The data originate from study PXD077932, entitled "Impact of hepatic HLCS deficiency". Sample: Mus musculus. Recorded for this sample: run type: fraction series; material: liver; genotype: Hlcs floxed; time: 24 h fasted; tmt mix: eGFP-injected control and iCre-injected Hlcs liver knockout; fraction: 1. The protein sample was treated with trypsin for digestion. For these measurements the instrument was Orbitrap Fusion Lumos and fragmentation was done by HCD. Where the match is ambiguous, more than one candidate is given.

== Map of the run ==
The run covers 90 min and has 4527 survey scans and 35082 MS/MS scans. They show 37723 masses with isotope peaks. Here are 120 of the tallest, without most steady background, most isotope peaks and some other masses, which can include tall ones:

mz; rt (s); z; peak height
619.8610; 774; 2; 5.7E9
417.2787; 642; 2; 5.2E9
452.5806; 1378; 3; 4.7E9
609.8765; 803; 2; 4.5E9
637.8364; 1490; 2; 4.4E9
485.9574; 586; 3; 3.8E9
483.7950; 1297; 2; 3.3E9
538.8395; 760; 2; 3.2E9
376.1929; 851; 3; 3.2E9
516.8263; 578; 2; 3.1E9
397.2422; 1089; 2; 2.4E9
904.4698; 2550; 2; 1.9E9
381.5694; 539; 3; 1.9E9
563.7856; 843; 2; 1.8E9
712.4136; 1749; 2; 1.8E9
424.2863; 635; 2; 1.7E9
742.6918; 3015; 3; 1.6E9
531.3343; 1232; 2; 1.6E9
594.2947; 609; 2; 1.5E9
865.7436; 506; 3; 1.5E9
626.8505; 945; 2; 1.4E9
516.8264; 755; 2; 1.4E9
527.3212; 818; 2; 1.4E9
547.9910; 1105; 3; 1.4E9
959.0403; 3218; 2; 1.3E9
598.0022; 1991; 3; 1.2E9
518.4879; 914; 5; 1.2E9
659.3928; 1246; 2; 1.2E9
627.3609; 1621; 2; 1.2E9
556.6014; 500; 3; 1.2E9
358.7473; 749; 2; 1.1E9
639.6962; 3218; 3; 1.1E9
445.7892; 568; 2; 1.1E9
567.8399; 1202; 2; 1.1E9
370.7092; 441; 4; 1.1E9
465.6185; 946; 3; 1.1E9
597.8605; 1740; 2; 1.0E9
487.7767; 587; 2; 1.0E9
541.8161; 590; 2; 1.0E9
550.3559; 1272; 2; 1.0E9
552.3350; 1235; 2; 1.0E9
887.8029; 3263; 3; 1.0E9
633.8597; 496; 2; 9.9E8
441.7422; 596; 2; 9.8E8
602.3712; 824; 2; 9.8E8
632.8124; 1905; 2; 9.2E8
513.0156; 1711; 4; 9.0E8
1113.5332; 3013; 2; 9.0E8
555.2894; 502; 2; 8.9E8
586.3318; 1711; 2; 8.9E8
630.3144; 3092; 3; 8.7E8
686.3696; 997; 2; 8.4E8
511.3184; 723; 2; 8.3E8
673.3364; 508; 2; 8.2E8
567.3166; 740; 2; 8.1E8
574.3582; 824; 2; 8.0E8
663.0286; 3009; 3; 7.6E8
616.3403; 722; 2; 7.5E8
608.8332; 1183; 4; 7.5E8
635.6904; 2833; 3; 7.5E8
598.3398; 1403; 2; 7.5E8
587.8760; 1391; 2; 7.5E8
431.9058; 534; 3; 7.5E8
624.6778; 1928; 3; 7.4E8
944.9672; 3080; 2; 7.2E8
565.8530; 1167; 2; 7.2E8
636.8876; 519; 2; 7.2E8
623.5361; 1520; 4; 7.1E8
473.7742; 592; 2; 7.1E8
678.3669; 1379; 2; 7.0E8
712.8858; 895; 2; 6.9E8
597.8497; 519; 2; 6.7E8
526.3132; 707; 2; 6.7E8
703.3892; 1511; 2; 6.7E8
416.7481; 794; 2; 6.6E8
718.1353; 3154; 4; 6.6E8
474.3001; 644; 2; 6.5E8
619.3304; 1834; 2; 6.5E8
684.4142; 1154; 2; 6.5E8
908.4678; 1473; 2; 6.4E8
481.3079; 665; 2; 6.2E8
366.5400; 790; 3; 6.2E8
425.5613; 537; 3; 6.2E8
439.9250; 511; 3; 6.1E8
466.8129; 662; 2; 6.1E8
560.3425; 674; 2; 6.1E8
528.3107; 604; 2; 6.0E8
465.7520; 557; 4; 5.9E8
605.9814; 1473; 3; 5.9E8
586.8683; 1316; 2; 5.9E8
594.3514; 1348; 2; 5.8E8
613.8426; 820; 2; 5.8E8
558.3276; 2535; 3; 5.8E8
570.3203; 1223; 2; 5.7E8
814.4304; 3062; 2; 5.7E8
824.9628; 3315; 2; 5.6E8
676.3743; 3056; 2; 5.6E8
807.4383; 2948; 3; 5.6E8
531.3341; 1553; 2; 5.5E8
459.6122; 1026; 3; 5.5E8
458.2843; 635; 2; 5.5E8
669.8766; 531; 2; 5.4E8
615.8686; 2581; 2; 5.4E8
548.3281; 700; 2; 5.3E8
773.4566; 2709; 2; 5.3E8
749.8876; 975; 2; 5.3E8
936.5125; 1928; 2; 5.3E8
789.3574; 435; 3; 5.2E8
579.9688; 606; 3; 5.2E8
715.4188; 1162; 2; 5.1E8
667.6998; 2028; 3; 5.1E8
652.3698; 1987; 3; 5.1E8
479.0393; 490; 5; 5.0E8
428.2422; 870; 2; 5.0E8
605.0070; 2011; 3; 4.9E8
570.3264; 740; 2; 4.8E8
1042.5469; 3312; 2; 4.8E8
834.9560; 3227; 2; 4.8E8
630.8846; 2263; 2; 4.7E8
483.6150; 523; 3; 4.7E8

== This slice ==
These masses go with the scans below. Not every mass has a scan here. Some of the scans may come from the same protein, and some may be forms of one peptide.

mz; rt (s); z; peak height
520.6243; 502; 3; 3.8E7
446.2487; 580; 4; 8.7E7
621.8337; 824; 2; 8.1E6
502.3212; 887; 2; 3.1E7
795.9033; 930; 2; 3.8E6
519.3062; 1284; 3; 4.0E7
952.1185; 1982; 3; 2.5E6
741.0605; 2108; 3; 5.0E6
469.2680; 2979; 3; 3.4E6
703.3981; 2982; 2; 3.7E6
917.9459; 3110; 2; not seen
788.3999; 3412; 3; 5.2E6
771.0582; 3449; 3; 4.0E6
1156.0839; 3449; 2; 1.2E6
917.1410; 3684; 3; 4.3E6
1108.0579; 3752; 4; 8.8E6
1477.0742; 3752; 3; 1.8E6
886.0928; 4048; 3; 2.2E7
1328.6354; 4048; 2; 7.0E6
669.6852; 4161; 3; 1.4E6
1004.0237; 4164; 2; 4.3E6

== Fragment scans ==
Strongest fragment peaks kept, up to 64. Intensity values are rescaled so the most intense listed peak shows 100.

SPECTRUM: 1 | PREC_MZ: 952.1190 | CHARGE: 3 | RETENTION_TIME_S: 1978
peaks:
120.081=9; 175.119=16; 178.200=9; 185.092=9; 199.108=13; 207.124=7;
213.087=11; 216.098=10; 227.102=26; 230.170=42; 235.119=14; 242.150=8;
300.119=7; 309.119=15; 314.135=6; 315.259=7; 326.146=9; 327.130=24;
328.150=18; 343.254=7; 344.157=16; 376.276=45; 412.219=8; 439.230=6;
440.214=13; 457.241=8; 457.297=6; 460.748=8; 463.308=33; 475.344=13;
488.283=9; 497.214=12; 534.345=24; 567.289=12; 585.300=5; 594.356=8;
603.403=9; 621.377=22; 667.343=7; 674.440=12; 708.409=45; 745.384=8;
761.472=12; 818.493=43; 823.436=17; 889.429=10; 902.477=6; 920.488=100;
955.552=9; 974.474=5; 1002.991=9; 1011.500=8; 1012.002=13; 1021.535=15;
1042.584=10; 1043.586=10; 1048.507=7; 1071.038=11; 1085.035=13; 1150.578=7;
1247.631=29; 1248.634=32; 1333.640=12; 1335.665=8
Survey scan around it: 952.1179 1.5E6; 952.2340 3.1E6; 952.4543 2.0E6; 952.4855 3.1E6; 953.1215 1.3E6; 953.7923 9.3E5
Fragment annotation: 376.276 [y1 +K[+229.1629]] | 463.308 [y2 +S] | 534.345 [y3 +A] | 621.377 [y4 +S] | 708.409 [y5 +S] | 823.436 [y6 +D] | 412.219 [y6++] | 920.488 [y7 +P] | 460.748 [y7++] | 1021.535 [y8 +T] | 1150.578 [y9 +E] | 1247.631 [y10 +P] | 216.098 [b2 +QS] | 344.157 [b3 +Q] | 457.241 [b4 +I] | 585.300 [b5 +Q] | 902.477 [y7-H2O] | 326.146 [b3-H2O] | 327.130 [b3-NH3] | 439.230 [b4-H2O] | 440.214 [b4-NH3] | 567.289 [b5-H2O] | 667.343 [b6-NH3] | 185.092 [SP internal] | 199.108 [TP internal] | 213.087 [PD internal] | 227.102 [PE internal] | 242.150 [QI internal] | 300.119 [PDS internal] | 314.135 [SPE internal] | 328.150 [PET internal] | 488.283 [IQVF internal] | 120.081 [Imm-F] | 230.170 [cleaved tag] | 1248.634 [y10 isotope]
Interpretation: QSQIQVFEDGADTTSPETPDSSASK[+229.1629] (0.99)

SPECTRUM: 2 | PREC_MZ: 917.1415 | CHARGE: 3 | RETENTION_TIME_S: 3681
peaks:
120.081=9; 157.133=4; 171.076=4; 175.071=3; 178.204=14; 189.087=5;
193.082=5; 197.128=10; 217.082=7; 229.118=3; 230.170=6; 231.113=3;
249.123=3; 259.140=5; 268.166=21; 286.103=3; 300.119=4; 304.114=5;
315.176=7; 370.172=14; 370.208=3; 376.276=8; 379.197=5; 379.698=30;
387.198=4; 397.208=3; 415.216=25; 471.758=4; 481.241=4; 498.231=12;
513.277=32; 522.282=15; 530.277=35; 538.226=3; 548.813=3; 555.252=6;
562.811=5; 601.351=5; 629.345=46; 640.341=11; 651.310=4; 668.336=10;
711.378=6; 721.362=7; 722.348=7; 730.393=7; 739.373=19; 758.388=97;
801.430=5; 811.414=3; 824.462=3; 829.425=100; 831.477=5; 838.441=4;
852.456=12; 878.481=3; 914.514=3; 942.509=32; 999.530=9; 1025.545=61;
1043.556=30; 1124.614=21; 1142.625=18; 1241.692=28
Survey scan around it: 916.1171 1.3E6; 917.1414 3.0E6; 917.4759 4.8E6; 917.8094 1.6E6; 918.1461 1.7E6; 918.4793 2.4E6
Fragment annotation: 193.082 [y2 +SS] | 530.277 [b4] | 629.345 [b5 +V] | 758.388 [b6 +E] | 829.425 [b7 +A] | 942.509 [b8 +L] | 1043.556 [b9 +T] | 1142.625 [b10 +V] | 1241.692 [b11 +V] | 175.071 [y2-H2O] | 304.114 [y3-H2O] | 811.414 [b7-H2O] | 1025.545 [b9-H2O] | 1124.614 [b10-H2O] | 601.351 [a5] | 730.393 [a6] | 801.430 [a7] | 914.514 [a8] | 171.076 [TS-H2O internal] | 189.087 [TS internal] | 197.128 [VP internal] | 217.082 [SE internal] | 229.118 [EV internal] | 231.113 [FT-H2O internal] | 249.123 [FT internal] | 370.172 [PSGQ internal] | 370.208 [QGLA internal] | 415.216 [EALT internal] | 498.231 [PSGQQ internal] | 555.252 [PSGQQG internal] | 120.081 [Imm-F] | 230.170 [cleaved tag]
Interpretation: [+229.1629]-GGGEVEALTVVPSGQQGLAIFTSESS (0.90)

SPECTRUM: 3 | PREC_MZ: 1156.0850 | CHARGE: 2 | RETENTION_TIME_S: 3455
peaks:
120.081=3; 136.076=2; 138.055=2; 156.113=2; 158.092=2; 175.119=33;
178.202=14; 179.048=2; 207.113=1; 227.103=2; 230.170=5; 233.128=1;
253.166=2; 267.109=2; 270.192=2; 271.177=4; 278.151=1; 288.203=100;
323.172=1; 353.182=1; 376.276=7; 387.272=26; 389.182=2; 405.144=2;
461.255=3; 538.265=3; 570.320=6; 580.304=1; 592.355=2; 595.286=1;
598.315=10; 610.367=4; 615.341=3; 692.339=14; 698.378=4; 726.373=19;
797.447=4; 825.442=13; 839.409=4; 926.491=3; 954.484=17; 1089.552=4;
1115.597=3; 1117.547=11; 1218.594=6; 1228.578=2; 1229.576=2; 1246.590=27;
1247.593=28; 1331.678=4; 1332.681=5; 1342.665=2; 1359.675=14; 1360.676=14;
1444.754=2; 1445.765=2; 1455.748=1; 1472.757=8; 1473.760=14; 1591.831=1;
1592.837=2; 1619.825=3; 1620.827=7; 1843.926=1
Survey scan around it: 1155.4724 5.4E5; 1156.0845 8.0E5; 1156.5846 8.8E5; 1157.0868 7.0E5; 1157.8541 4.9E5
Fragment annotation: 175.119 [y1 +R] | 288.203 [y2 +L] | 387.272 [y3 +V] | 538.265 [y4 +C[+47.9847]] | 595.286 [y5 +G] | 692.339 [y6 +P] | 839.409 [y7 +F] | 461.255 [b3 +[+229.1629]-GSS] | 598.315 [b4 +H] | 726.373 [b5 +Q] | 825.442 [b6 +V] | 954.484 [b7 +E] | 1117.547 [b8 +Y] | 1246.590 [b9 +E] | 1359.675 [b10 +I] | 1472.757 [b11 +L] | 1619.825 [b12 +F] | 158.092 [y1-NH3] | 270.192 [y2-H2O] | 271.177 [y2-NH3] | 580.304 [b4-H2O] | 1228.578 [b9-H2O] | 570.320 [a4] | 698.378 [a5] | 797.447 [a6] | 926.491 [a7] | 1089.552 [a8] | 1218.594 [a9] | 1331.678 [a10] | 1444.754 [a11] | 1591.831 [a12] | 405.144 [PGC[+47.9847]V internal] | 120.081 [Imm-F] | 136.076 [Imm-Y] | 230.170 [cleaved tag] | 1229.576 [b9-H2O isotope] | 1247.593 [b9 isotope] | 1332.681 [a10 isotope] | 1360.676 [b10 isotope] | 1445.765 [a11 isotope] | 1473.760 [b11 isotope] | 1592.837 [a12 isotope]
Interpretation: [+229.1629]-GSSHQVEYEILFPGC[+47.9847]VLR (0.90)

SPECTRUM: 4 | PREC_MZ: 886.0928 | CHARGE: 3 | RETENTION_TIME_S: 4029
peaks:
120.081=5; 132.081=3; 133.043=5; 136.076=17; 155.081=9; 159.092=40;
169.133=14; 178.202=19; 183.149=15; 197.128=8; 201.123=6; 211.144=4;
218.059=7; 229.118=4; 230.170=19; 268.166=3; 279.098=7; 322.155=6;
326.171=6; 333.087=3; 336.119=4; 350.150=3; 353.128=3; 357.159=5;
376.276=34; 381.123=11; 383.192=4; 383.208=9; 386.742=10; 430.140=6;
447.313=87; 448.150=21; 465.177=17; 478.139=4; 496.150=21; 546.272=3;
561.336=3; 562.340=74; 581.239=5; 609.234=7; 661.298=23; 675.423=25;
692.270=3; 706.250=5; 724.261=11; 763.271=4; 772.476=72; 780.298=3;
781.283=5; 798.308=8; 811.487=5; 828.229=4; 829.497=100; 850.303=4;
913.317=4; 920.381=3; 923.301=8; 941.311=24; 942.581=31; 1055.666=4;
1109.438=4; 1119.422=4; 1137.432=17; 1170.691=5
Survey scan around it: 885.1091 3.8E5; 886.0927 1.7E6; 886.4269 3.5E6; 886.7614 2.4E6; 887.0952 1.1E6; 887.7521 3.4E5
Fragment annotation: 376.276 [y1 +K[+229.1629]] | 447.313 [y2 +A] | 562.340 [y3 +D] | 675.423 [y4 +L] | 772.476 [y5 +P] | 386.742 [y5++] | 829.497 [y6 +G] | 942.581 [y7 +I] | 1055.666 [y8 +I] | 1170.691 [y9 +D] | 218.059 [b2 +C[+57.0215]G] | 381.123 [b3 +Y] | 496.150 [b4 +D] | 609.234 [b5 +L] | 724.261 [b6 +D] | 781.283 [b7 +G] | 941.311 [b8 +C[+57.0215]] | 1137.432 [b10 +PV] | 811.487 [y6-H2O] | 478.139 [b4-H2O] | 706.250 [b6-H2O] | 763.271 [b7-H2O] | 923.301 [b8-H2O] | 1119.422 [b10-H2O] | 133.043 [a1] | 353.128 [a3] | 581.239 [a5] | 913.317 [a8] | 1109.438 [a10] | 155.081 [GP internal] | 169.133 [PV-CO internal] | 183.149 [PL-CO internal] | 197.128 [PV internal] | 201.123 [DL-CO internal] | 211.144 [PL internal] | 229.118 [DL internal] | 268.166 [IGP internal] | 279.098 [YD internal] | 322.155 [WY-CO internal] | 326.171 [PLD internal] | 333.087 [DGC[+57.0215] internal] | 336.119 [GYD internal] | 350.150 [WY internal] | 357.159 [C[+57.0215]PV internal] | 383.192 [GPLD internal] | 383.208 [PVW internal] | 430.140 [DGC[+57.0215]P internal] | 465.177 [WYD internal] | 546.272 [PVWY internal] | 661.298 [PVWYD internal] | 136.076 [Imm-Y] | 159.092 [Imm-W] | 230.170 [cleaved tag]
Interpretation: C[+57.0215]GYDLDGC[+57.0215]PVWYDIIGPLDAK[+229.1629] (0.99)

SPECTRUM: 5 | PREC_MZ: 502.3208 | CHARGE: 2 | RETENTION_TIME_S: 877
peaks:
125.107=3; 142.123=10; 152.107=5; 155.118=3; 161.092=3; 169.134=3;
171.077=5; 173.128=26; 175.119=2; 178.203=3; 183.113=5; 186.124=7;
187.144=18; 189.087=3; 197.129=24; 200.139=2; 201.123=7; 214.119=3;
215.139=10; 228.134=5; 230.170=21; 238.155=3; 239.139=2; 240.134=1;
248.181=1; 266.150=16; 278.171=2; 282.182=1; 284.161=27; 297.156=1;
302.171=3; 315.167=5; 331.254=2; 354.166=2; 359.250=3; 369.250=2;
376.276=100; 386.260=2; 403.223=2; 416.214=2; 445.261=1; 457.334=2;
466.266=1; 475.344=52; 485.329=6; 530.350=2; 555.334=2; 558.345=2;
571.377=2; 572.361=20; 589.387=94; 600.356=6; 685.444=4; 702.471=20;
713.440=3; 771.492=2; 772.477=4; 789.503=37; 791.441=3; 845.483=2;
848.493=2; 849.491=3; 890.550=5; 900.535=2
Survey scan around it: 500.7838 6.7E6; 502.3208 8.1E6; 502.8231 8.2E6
Fragment annotation: 376.276 [y1 +K[+229.1629]] | 475.344 [y2 +V] | 589.387 [y3 +N] | 702.471 [y4 +L] | 789.503 [y5 +S] | 890.550 [y6 +T] | 215.139 [b2 +LT] | 302.171 [b3 +S] | 359.250 [y1-NH3] | 457.334 [y2-H2O] | 571.377 [y3-H2O] | 572.361 [y3-NH3] | 685.444 [y4-NH3] | 771.492 [y5-H2O] | 772.477 [y5-NH3] | 197.129 [b2-H2O] | 284.161 [b3-H2O] | 187.144 [a2] | 161.092 [TS-CO internal] | 171.077 [TS-H2O internal] | 173.128 [SL-CO internal] | 183.113 [SL-H2O internal] | 186.124 [NV-CO internal] | 189.087 [TS internal] | 200.139 [LN-CO internal] | 201.123 [SL internal] | 214.119 [NV internal] | 228.134 [LN internal] | 297.156 [SLN-H2O internal] | 315.167 [SLN internal] | 416.214 [TSLN internal] | 230.170 [cleaved tag]
Interpretation: LTSLNVK[+229.1629] (0.99)

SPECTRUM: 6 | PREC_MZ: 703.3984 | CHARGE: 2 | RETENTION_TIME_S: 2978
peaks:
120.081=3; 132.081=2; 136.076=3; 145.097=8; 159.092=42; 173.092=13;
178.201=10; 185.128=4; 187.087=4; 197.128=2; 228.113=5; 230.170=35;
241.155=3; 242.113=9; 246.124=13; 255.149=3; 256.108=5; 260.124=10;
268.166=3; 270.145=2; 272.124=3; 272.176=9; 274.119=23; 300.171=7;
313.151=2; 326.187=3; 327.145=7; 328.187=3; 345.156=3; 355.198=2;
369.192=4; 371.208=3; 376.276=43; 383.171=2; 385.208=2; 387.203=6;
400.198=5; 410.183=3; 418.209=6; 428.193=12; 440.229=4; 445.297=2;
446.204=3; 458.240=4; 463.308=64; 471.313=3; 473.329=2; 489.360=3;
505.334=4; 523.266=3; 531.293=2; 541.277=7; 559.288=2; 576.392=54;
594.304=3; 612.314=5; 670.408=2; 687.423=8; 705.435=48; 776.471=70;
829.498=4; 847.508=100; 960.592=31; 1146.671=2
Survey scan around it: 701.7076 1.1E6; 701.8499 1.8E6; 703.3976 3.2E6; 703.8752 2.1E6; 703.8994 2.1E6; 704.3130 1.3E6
Fragment annotation: 376.276 [y1 +K[+229.1629]] | 463.308 [y2 +S] | 576.392 [y3 +L] | 705.435 [y4 +E] | 776.471 [y5 +A] | 847.508 [y6 +A] | 960.592 [y7 +L] | 1146.671 [y8 +W] | 173.092 [b2 +TA] | 260.124 [b3 +S] | 446.204 [b4 +W] | 559.288 [b5 +L] | 445.297 [y2-H2O] | 687.423 [y4-H2O] | 829.498 [y6-H2O] | 242.113 [b3-H2O] | 428.193 [b4-H2O] | 541.277 [b5-H2O] | 612.314 [b6-H2O] | 145.097 [a2] | 418.209 [a4] | 531.293 [a5] | 185.128 [LA internal] | 246.124 [SW-CO internal] | 256.108 [SW-H2O internal] | 272.124 [AAE internal] | 272.176 [WL-CO internal] | 274.119 [SW internal] | 300.171 [WL internal] | 327.145 [ASW-H2O internal] | 345.156 [ASW internal] | 369.192 [SWL-H2O internal] | 371.208 [WLA internal] | 385.208 [LAAE internal] | 387.203 [SWL internal] | 458.240 [ASWL internal] | 159.092 [Imm-W] | 230.170 [cleaved tag]
Interpretation: TASWLAAELSK[+229.1629] (0.99)

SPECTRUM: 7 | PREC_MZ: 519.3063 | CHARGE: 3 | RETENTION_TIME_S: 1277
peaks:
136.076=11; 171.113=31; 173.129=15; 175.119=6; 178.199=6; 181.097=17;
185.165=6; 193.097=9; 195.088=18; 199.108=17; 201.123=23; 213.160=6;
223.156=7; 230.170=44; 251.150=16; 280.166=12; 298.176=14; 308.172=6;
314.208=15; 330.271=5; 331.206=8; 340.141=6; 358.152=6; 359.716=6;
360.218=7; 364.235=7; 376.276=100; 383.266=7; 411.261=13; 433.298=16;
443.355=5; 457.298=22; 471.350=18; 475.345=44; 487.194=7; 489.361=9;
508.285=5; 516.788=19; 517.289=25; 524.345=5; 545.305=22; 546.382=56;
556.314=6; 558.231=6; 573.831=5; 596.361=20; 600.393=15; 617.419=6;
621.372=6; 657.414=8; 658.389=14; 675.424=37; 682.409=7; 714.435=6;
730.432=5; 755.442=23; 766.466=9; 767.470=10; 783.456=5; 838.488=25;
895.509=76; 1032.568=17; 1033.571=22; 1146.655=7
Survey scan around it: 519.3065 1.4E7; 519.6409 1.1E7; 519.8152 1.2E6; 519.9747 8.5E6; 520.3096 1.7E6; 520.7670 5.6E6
Fragment annotation: 175.119 [y1 +R] | 545.305 [y5] | 658.389 [y6 +L] | 755.442 [y7 +P] | 471.350 [b2 +K[+229.1629]L] | 600.393 [b3 +E] | 714.435 [b4 +N] | 783.456 [b5-H2O] | 330.271 [a1] | 443.355 [a2] | 230.170 [cleaved tag]
Interpretation: K[+229.1629]LENSPLGEALR (0.90)

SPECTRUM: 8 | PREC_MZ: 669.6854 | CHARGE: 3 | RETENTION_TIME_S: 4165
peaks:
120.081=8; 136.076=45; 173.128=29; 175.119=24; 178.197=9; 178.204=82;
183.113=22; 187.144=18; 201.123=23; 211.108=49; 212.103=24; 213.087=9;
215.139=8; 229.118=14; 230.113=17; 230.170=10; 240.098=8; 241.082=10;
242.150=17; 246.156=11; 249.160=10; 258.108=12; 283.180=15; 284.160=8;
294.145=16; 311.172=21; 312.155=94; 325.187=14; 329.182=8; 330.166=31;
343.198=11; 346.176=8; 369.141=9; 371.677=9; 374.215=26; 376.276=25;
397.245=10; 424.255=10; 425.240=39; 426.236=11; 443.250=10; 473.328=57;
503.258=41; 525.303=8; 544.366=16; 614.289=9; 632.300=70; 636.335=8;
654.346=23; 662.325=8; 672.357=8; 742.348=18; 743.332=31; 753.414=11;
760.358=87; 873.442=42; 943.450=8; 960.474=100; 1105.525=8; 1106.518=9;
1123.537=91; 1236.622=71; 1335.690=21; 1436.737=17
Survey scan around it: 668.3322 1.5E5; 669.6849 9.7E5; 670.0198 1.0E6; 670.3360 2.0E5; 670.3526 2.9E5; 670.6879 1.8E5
Fragment annotation: 175.119 [y1 +R] | 246.156 [y2 +A] | 374.215 [y3 +Q] | 503.258 [y4 +E] | 632.300 [y5 +E] | 760.358 [y6 +Q] | 873.442 [y7 +L] | 960.474 [y8 +S] | 1123.537 [y9 +Y] | 1236.622 [y10 +L] | 1335.690 [y11 +V] | 1436.737 [y12 +T] | 229.118 [b2 +[+42.0106]-SV] | 330.166 [b3 +T] | 443.250 [b4 +L] | 672.357 [b6 +QT] | 614.289 [y5-H2O] | 742.348 [y6-H2O] | 743.332 [y6-NH3] | 371.677 [y6-H2O++] | 943.450 [y8-NH3] | 1105.525 [y9-H2O] | 1106.518 [y9-NH3] | 211.108 [b2-H2O] | 312.155 [b3-H2O] | 425.240 [b4-H2O] | 654.346 [b6-H2O] | 753.414 [b7-H2O] | 201.123 [a2] | 187.144 [TL-CO internal] | 212.103 [QT-H2O internal] | 215.139 [TL internal] | 230.113 [QT internal] | 240.098 [QE-H2O internal] | 242.150 [LQ internal] | 258.108 [QE internal] | 311.172 [QTV-H2O internal] | 325.187 [TLQ-H2O internal] | 329.182 [QTV internal] | 343.198 [TLQ internal] | 136.076 [Imm-Y]
Interpretation: [+42.0106]-SVTLQTVLYSLQEEQAR (0.99)

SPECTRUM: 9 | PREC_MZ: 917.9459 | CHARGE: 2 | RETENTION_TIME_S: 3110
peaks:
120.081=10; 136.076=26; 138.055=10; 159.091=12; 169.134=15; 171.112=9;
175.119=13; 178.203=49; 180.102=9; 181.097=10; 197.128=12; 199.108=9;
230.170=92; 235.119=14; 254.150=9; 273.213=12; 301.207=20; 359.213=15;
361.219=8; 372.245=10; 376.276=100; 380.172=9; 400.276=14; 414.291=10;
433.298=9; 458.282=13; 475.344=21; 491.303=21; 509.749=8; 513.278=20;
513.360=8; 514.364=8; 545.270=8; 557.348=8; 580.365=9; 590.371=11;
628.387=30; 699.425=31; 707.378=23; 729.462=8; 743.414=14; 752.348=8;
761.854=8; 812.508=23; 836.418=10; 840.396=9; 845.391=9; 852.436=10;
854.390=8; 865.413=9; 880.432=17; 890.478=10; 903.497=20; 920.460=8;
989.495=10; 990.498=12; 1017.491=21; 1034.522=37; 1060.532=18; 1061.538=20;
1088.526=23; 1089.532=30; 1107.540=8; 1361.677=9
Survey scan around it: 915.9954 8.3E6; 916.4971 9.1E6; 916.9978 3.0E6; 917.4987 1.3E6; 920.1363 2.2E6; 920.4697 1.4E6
Fragment annotation: none
Interpretation: not identified

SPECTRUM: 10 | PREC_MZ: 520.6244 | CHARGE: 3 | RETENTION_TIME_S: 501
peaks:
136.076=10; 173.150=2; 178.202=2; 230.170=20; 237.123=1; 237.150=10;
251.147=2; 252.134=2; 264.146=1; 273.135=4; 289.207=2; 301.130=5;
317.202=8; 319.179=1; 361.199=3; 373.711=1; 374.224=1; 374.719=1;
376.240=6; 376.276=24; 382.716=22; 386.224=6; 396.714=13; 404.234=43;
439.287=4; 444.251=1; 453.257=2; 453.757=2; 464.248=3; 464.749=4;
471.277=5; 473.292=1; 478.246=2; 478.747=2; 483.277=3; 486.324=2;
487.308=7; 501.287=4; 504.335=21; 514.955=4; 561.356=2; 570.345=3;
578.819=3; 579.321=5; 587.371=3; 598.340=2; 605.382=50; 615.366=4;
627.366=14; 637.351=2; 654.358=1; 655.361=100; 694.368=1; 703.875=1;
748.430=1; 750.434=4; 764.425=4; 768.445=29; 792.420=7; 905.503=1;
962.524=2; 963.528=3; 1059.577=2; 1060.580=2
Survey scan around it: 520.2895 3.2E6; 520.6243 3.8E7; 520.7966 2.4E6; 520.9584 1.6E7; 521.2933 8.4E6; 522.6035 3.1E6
Fragment annotation: 376.276 [y1 +K[+229.1629]] | 504.335 [y2 +Q] | 605.382 [y3 +T] | 768.445 [y4 +Y] | 905.503 [y5 +H] | 453.257 [y5++] | 962.524 [y6 +G] | 1059.577 [y7 +P] | 578.819 [y8++ +P] | 317.202 [b1 +[+229.1629]-S] | 404.234 [b2 +S] | 501.287 [b3 +P] | 598.340 [b4 +P] | 655.361 [b5 +G] | 792.420 [b6 +H] | 396.714 [b6++] | 478.246 [b7++ +Y] | 486.324 [y2-H2O] | 487.308 [y2-NH3] | 587.371 [y3-H2O] | 750.434 [y4-H2O] | 444.251 [y5-H2O++] | 386.224 [b2-H2O] | 483.277 [b3-H2O] | 637.351 [b5-H2O] | 289.207 [a1] | 376.240 [a2] | 473.292 [a3] | 570.345 [a4] | 627.366 [a5] | 764.425 [a6] | 252.134 [PPG internal] | 273.135 [HY-CO internal] | 301.130 [HY internal] | 136.076 [Imm-Y] | 230.170 [cleaved tag] | 478.747 [b7++ isotope] | 1060.580 [y7 isotope]
Interpretation: [+229.1629]-SSPPGHYTQK[+229.1629] (0.99)

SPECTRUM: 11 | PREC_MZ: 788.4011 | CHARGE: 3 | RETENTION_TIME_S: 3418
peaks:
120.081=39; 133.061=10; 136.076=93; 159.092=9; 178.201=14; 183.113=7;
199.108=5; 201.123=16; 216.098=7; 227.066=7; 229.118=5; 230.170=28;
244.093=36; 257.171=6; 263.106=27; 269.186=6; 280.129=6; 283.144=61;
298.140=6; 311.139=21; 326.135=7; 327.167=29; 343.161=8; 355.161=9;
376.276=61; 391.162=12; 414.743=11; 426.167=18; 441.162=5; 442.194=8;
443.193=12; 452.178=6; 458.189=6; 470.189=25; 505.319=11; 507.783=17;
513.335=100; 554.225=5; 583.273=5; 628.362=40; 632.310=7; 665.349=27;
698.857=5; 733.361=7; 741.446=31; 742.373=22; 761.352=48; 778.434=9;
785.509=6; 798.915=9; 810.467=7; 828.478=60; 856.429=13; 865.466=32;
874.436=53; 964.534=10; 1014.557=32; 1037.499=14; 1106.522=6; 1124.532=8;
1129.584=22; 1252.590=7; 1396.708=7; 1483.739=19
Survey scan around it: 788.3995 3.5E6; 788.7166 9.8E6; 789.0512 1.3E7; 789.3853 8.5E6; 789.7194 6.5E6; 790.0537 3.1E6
Fragment annotation: 376.276 [y1 +K[+229.1629]] | 505.319 [y2 +E] | 665.349 [y3 +C[+57.0215]] | 778.434 [y4 +L] | 865.466 [y5 +S] | 964.534 [y6 +V] | 632.310 [b4] | 761.352 [b5 +E] | 874.436 [b6 +L] | 1037.499 [b7 +Y] | 1124.532 [b8 +S] | 1252.590 [b9 +Q] | 856.429 [b6-H2O] | 1106.522 [b8-H2O] | 733.361 [a5] | 120.081 [Imm-F] | 136.076 [Imm-Y] | 230.170 [cleaved tag]
Interpretation: [+229.1629]-EEGSELYSQFVSLC[+57.0215]EK[+229.1629] (0.99)

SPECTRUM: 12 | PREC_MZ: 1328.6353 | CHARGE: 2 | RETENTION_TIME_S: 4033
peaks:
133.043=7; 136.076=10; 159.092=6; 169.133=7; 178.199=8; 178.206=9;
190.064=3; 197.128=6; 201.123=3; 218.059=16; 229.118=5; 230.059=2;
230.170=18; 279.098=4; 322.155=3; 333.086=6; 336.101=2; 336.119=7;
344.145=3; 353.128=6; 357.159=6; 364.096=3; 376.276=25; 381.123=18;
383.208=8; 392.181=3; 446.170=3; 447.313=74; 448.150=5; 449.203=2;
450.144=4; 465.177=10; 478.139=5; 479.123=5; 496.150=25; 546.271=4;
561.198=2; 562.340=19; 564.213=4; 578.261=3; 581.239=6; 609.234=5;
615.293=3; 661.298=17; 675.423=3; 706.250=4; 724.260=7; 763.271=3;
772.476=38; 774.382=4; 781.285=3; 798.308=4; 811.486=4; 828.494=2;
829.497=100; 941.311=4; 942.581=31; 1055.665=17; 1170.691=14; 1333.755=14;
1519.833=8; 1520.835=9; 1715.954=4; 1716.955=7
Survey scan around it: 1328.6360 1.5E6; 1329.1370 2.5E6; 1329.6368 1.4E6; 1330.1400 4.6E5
Same neutral mass as scan 4, at another charge and at about the same time. Recurring here: that scan's y2, y3, y4, y5, y6, y7, y8 and y9.
Fragment annotation: 376.276 [y1 +K[+229.1629]] | 447.313 [y2 +A] | 562.340 [y3 +D] | 675.423 [y4 +L] | 772.476 [y5 +P] | 829.497 [y6 +G] | 942.581 [y7 +I] | 1055.665 [y8 +I] | 1170.691 [y9 +D] | 1333.755 [y10 +Y] | 1519.833 [y11 +W] | 1715.954 [y13 +PV] | 218.059 [b2 +C[+57.0215]G] | 381.123 [b3 +Y] | 496.150 [b4 +D] | 609.234 [b5 +L] | 724.260 [b6 +D] | 781.285 [b7 +G] | 941.311 [b8 +C[+57.0215]] | 811.486 [y6-H2O] | 478.139 [b4-H2O] | 706.250 [b6-H2O] | 763.271 [b7-H2O] | 133.043 [a1] | 190.064 [a2] | 353.128 [a3] | 581.239 [a5] | 169.133 [PV-CO internal] | 197.128 [PV internal] | 201.123 [DL-CO internal] | 229.118 [DL internal] | 279.098 [YD internal] | 333.086 [DGC[+57.0215] internal] | 336.119 [GYD internal] | 344.145 [DLD internal] | 357.159 [C[+57.0215]PV internal] | 383.208 [PVW internal] | 392.181 [YDL internal] | 446.170 [LDGC[+57.0215] internal] | 449.203 [GYDL internal] | 465.177 [WYD internal] | 546.271 [PVWY internal] | 578.261 [WYDI internal] | 661.298 [PVWYD internal] | 774.382 [PVWYDI internal] | 136.076 [Imm-Y] | 159.092 [Imm-W] | 230.170 [cleaved tag] | 1520.835 [y11 isotope] | 1716.955 [y13 isotope]
Interpretation: C[+57.0215]GYDLDGC[+57.0215]PVWYDIIGPLDAK[+229.1629] (0.99)

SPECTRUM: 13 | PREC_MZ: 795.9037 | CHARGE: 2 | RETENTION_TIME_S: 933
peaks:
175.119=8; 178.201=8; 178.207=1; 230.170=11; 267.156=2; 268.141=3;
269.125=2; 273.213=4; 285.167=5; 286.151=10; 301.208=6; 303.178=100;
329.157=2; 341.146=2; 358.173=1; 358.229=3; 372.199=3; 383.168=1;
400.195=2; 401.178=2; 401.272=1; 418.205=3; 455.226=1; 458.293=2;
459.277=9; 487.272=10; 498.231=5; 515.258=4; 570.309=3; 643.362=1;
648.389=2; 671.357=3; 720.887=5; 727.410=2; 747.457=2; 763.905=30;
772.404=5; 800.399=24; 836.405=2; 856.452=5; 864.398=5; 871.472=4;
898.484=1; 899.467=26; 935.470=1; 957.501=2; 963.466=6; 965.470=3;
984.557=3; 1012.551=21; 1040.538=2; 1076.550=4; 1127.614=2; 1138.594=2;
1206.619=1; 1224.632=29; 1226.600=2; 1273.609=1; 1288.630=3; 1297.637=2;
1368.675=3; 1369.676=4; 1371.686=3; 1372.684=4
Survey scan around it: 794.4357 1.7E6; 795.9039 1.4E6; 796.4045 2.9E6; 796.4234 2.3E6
Fragment annotation: 175.119 [y1 +R] | 303.178 [y2 +Q] | 418.205 [y3 +N[+0.9840]] | 515.258 [y4 +P] | 727.410 [y6 +VL] | 856.452 [y7 +E] | 957.501 [y8 +T] | 301.208 [b1 +[+229.1629]-A] | 358.229 [b2 +G] | 487.272 [b3 +E] | 864.398 [b6 +M[+15.9949]TE] | 963.466 [b7 +V] | 1076.550 [b8 +L] | 1288.630 [b10 +PN[+0.9840]] | 285.167 [y2-H2O] | 286.151 [y2-NH3] | 400.195 [y3-H2O] | 401.178 [y3-NH3] | 498.231 [y4-NH3] | 1040.538 [y9-CH4SO] | 1226.600 [y11-CH4SO] | 570.309 [b4-CH4SO] | 671.357 [b5-CH4SO] | 800.399 [b6-CH4SO] | 899.467 [b7-CH4SO] | 1012.551 [b8-CH4SO] | 1224.632 [b10-CH4SO] | 273.213 [a1] | 459.277 [a3] | 836.405 [a6] | 935.470 [a7] | 763.905 [precursor-CH4SO++] | 341.146 [PN[+0.9840]Q internal] | 230.170 [cleaved tag]
Interpretation: [+229.1629]-AGEM[+15.9949]TEVLPN[+0.9840]QR (0.99)

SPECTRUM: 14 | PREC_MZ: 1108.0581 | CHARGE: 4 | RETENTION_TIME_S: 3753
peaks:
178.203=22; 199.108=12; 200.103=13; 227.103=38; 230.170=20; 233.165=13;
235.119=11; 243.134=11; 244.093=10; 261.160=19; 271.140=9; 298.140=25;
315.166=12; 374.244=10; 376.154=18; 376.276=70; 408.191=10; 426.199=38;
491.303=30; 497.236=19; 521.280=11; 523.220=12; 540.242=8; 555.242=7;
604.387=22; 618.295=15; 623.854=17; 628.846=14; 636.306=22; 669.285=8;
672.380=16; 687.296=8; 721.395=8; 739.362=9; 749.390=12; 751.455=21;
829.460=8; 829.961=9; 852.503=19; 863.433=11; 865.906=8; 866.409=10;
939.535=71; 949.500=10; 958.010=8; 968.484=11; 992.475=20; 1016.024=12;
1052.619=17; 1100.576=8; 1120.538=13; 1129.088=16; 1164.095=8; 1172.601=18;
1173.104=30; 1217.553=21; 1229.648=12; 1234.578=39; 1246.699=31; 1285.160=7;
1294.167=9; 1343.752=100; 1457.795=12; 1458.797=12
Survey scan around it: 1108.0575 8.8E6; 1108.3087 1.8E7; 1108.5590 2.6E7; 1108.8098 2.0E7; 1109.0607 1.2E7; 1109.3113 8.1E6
Fragment annotation: 376.276 [y1 +K[+229.1629]] | 491.303 [y2 +D] | 604.387 [y3 +I] | 751.455 [y4 +F] | 852.503 [y5 +T] | 939.535 [y6 +S] | 1052.619 [y7 +I] | 1246.699 [y9 +HG] | 623.854 [y9++] | 1343.752 [y10 +P] | 672.380 [y10++] | 1457.795 [y11 +N] | 829.460 [y13++ +SL] | 958.010 [y15++ +QE] | 1100.576 [y18++ +GLD] | 1129.088 [y19++ +G] | 1172.601 [y20++ +S] | 261.160 [b2 +IF] | 374.244 [b3 +L] | 521.280 [b4 +M[+15.9949]] | 636.306 [b5 +D] | 749.390 [b6 +L] | 863.433 [b7 +N] | 992.475 [b8 +E] | 1120.538 [b9 +Q] | 1234.578 [b10 +N] | 949.500 [y15-NH3++] | 1164.095 [y20-NH3++] | 1285.160 [y22-NH3++] | 618.295 [b5-H2O] | 1217.553 [b10-NH3] | 233.165 [a2] | 721.395 [a6] | 199.108 [PE-CO internal] | 200.103 [AQ internal] | 227.103 [PE internal] | 235.119 [PH internal] | 243.134 [LE internal] | 244.093 [NE internal] | 271.140 [AQA internal] | 298.140 [PEA internal] | 315.166 [SLN internal] | 376.154 [LM[+15.9949]D internal] | 426.199 [PEAQ internal] | 497.236 [PEAQA internal] | 523.220 [FLM[+15.9949]D internal] | 230.170 [cleaved tag] | 829.961 [y13++ isotope] | 1173.104 [y20++ isotope] | 1458.797 [y11 isotope]
Interpretation: IFLM[+15.9949]DLNEQNPEAQALEISGGLDQESLNPHGISTFIDK[+229.1629] (0.99)

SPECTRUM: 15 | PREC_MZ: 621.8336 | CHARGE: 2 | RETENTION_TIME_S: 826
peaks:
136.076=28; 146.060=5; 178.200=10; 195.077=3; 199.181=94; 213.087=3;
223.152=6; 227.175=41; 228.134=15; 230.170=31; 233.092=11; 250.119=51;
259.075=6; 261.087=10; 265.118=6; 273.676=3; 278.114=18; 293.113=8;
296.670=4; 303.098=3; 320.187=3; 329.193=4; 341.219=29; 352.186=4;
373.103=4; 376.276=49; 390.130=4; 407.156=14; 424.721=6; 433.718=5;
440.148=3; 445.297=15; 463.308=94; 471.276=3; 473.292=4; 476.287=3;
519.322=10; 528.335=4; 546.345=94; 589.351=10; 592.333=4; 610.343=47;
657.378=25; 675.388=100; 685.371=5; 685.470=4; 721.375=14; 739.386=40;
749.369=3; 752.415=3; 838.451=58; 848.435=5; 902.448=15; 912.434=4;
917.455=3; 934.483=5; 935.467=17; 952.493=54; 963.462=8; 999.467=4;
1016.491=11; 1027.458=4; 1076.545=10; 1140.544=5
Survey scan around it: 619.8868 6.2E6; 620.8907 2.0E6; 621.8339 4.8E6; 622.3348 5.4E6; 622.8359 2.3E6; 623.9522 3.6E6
Fragment annotation: 376.276 [y1 +K[+229.1629]] | 463.308 [y2 +S] | 610.343 [y3 +M[+15.9949]] | 739.386 [y4 +E] | 902.448 [y5 +Y] | 1016.491 [y6 +N] | 227.175 [b2 +LI] | 341.219 [b3 +N] | 445.297 [y2-H2O] | 546.345 [y3-CH4SO] | 592.333 [y3-H2O] | 675.388 [y4-CH4SO] | 721.375 [y4-H2O] | 838.451 [y5-CH4SO] | 952.493 [y6-CH4SO] | 999.467 [y6-NH3] | 199.181 [a2] | 228.134 [IN internal] | 250.119 [NY-CO internal] | 265.118 [YE-CO internal] | 278.114 [NY internal] | 293.113 [YE internal] | 407.156 [NYE internal] | 440.148 [YEM[+15.9949] internal] | 136.076 [Imm-Y] | 230.170 [cleaved tag]
Interpretation: LINYEM[+15.9949]SK[+229.1629] (0.99)

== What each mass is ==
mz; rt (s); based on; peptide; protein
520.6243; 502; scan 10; [+229.1629]-SSPPGHYTQK[+229.1629]; Ociad1
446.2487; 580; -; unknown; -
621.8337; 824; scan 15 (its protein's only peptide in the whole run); LINYEM[+15.9949]SK[+229.1629]; Mpc1 (rests on one peptide)
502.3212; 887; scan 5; LTSLNVK[+229.1629]; Ptbp1 (or a close relative)
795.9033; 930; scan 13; [+229.1629]-AGEM[+15.9949]TEVLPN[+0.9840]QR; Sec14l2
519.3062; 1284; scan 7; K[+229.1629]LENSPLGEALR; Ociad1
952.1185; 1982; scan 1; QSQIQVFEDGADTTSPETPDSSASK[+229.1629]; Dctn1
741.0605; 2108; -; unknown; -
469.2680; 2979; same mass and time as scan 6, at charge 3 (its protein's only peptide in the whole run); TASWLAAELSK[+229.1629]; Ddx19a (rests on one peptide)
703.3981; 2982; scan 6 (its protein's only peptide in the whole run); TASWLAAELSK[+229.1629]; Ddx19a (rests on one peptide)
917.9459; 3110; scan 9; unknown; -
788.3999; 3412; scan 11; [+229.1629]-EEGSELYSQFVSLC[+57.0215]EK[+229.1629]; Dtd2
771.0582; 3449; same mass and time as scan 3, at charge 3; [+229.1629]-GSSHQVEYEILFPGC[+47.9847]VLR; Sec14l2
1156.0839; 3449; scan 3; [+229.1629]-GSSHQVEYEILFPGC[+47.9847]VLR; Sec14l2
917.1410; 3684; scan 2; [+229.1629]-GGGEVEALTVVPSGQQGLAIFTSESS; Ifi35
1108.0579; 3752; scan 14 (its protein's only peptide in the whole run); IFLM[+15.9949]DLNEQNPEAQALEISGGLDQESLNPHGISTFIDK[+229.1629]; Pon3 (rests on one peptide)
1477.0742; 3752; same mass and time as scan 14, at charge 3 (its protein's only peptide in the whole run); IFLM[+15.9949]DLNEQNPEAQALEISGGLDQESLNPHGISTFIDK[+229.1629]; Pon3 (rests on one peptide)
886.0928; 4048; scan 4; C[+57.0215]GYDLDGC[+57.0215]PVWYDIIGPLDAK[+229.1629]; Sec14l2
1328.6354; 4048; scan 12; C[+57.0215]GYDLDGC[+57.0215]PVWYDIIGPLDAK[+229.1629]; Sec14l2
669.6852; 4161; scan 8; [+42.0106]-SVTLQTVLYSLQEEQAR; Ifi35
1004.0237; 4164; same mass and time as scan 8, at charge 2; [+42.0106]-SVTLQTVLYSLQEEQAR; Ifi35

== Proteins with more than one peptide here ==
- Scans 2 and 8: 2 peptides of Interferon-induced 35 kDa protein homolog (Ifi35, Q9D8C4). These scans cover residues 2-18 and 261-286 of its 286 residues.
- Scans 3, 4, 12 and 13: 3 peptides of SEC14-like protein 2 (Sec14l2, Q99J08). These scans cover residues 89-109, 287-304 and 330-341 of its 403 residues.
- Scans 7 and 10: 2 peptides of OCIA domain-containing protein 1 (Ociad1, Q9CRD0). These scans cover residues 104-115 and 122-131 of its 247 residues.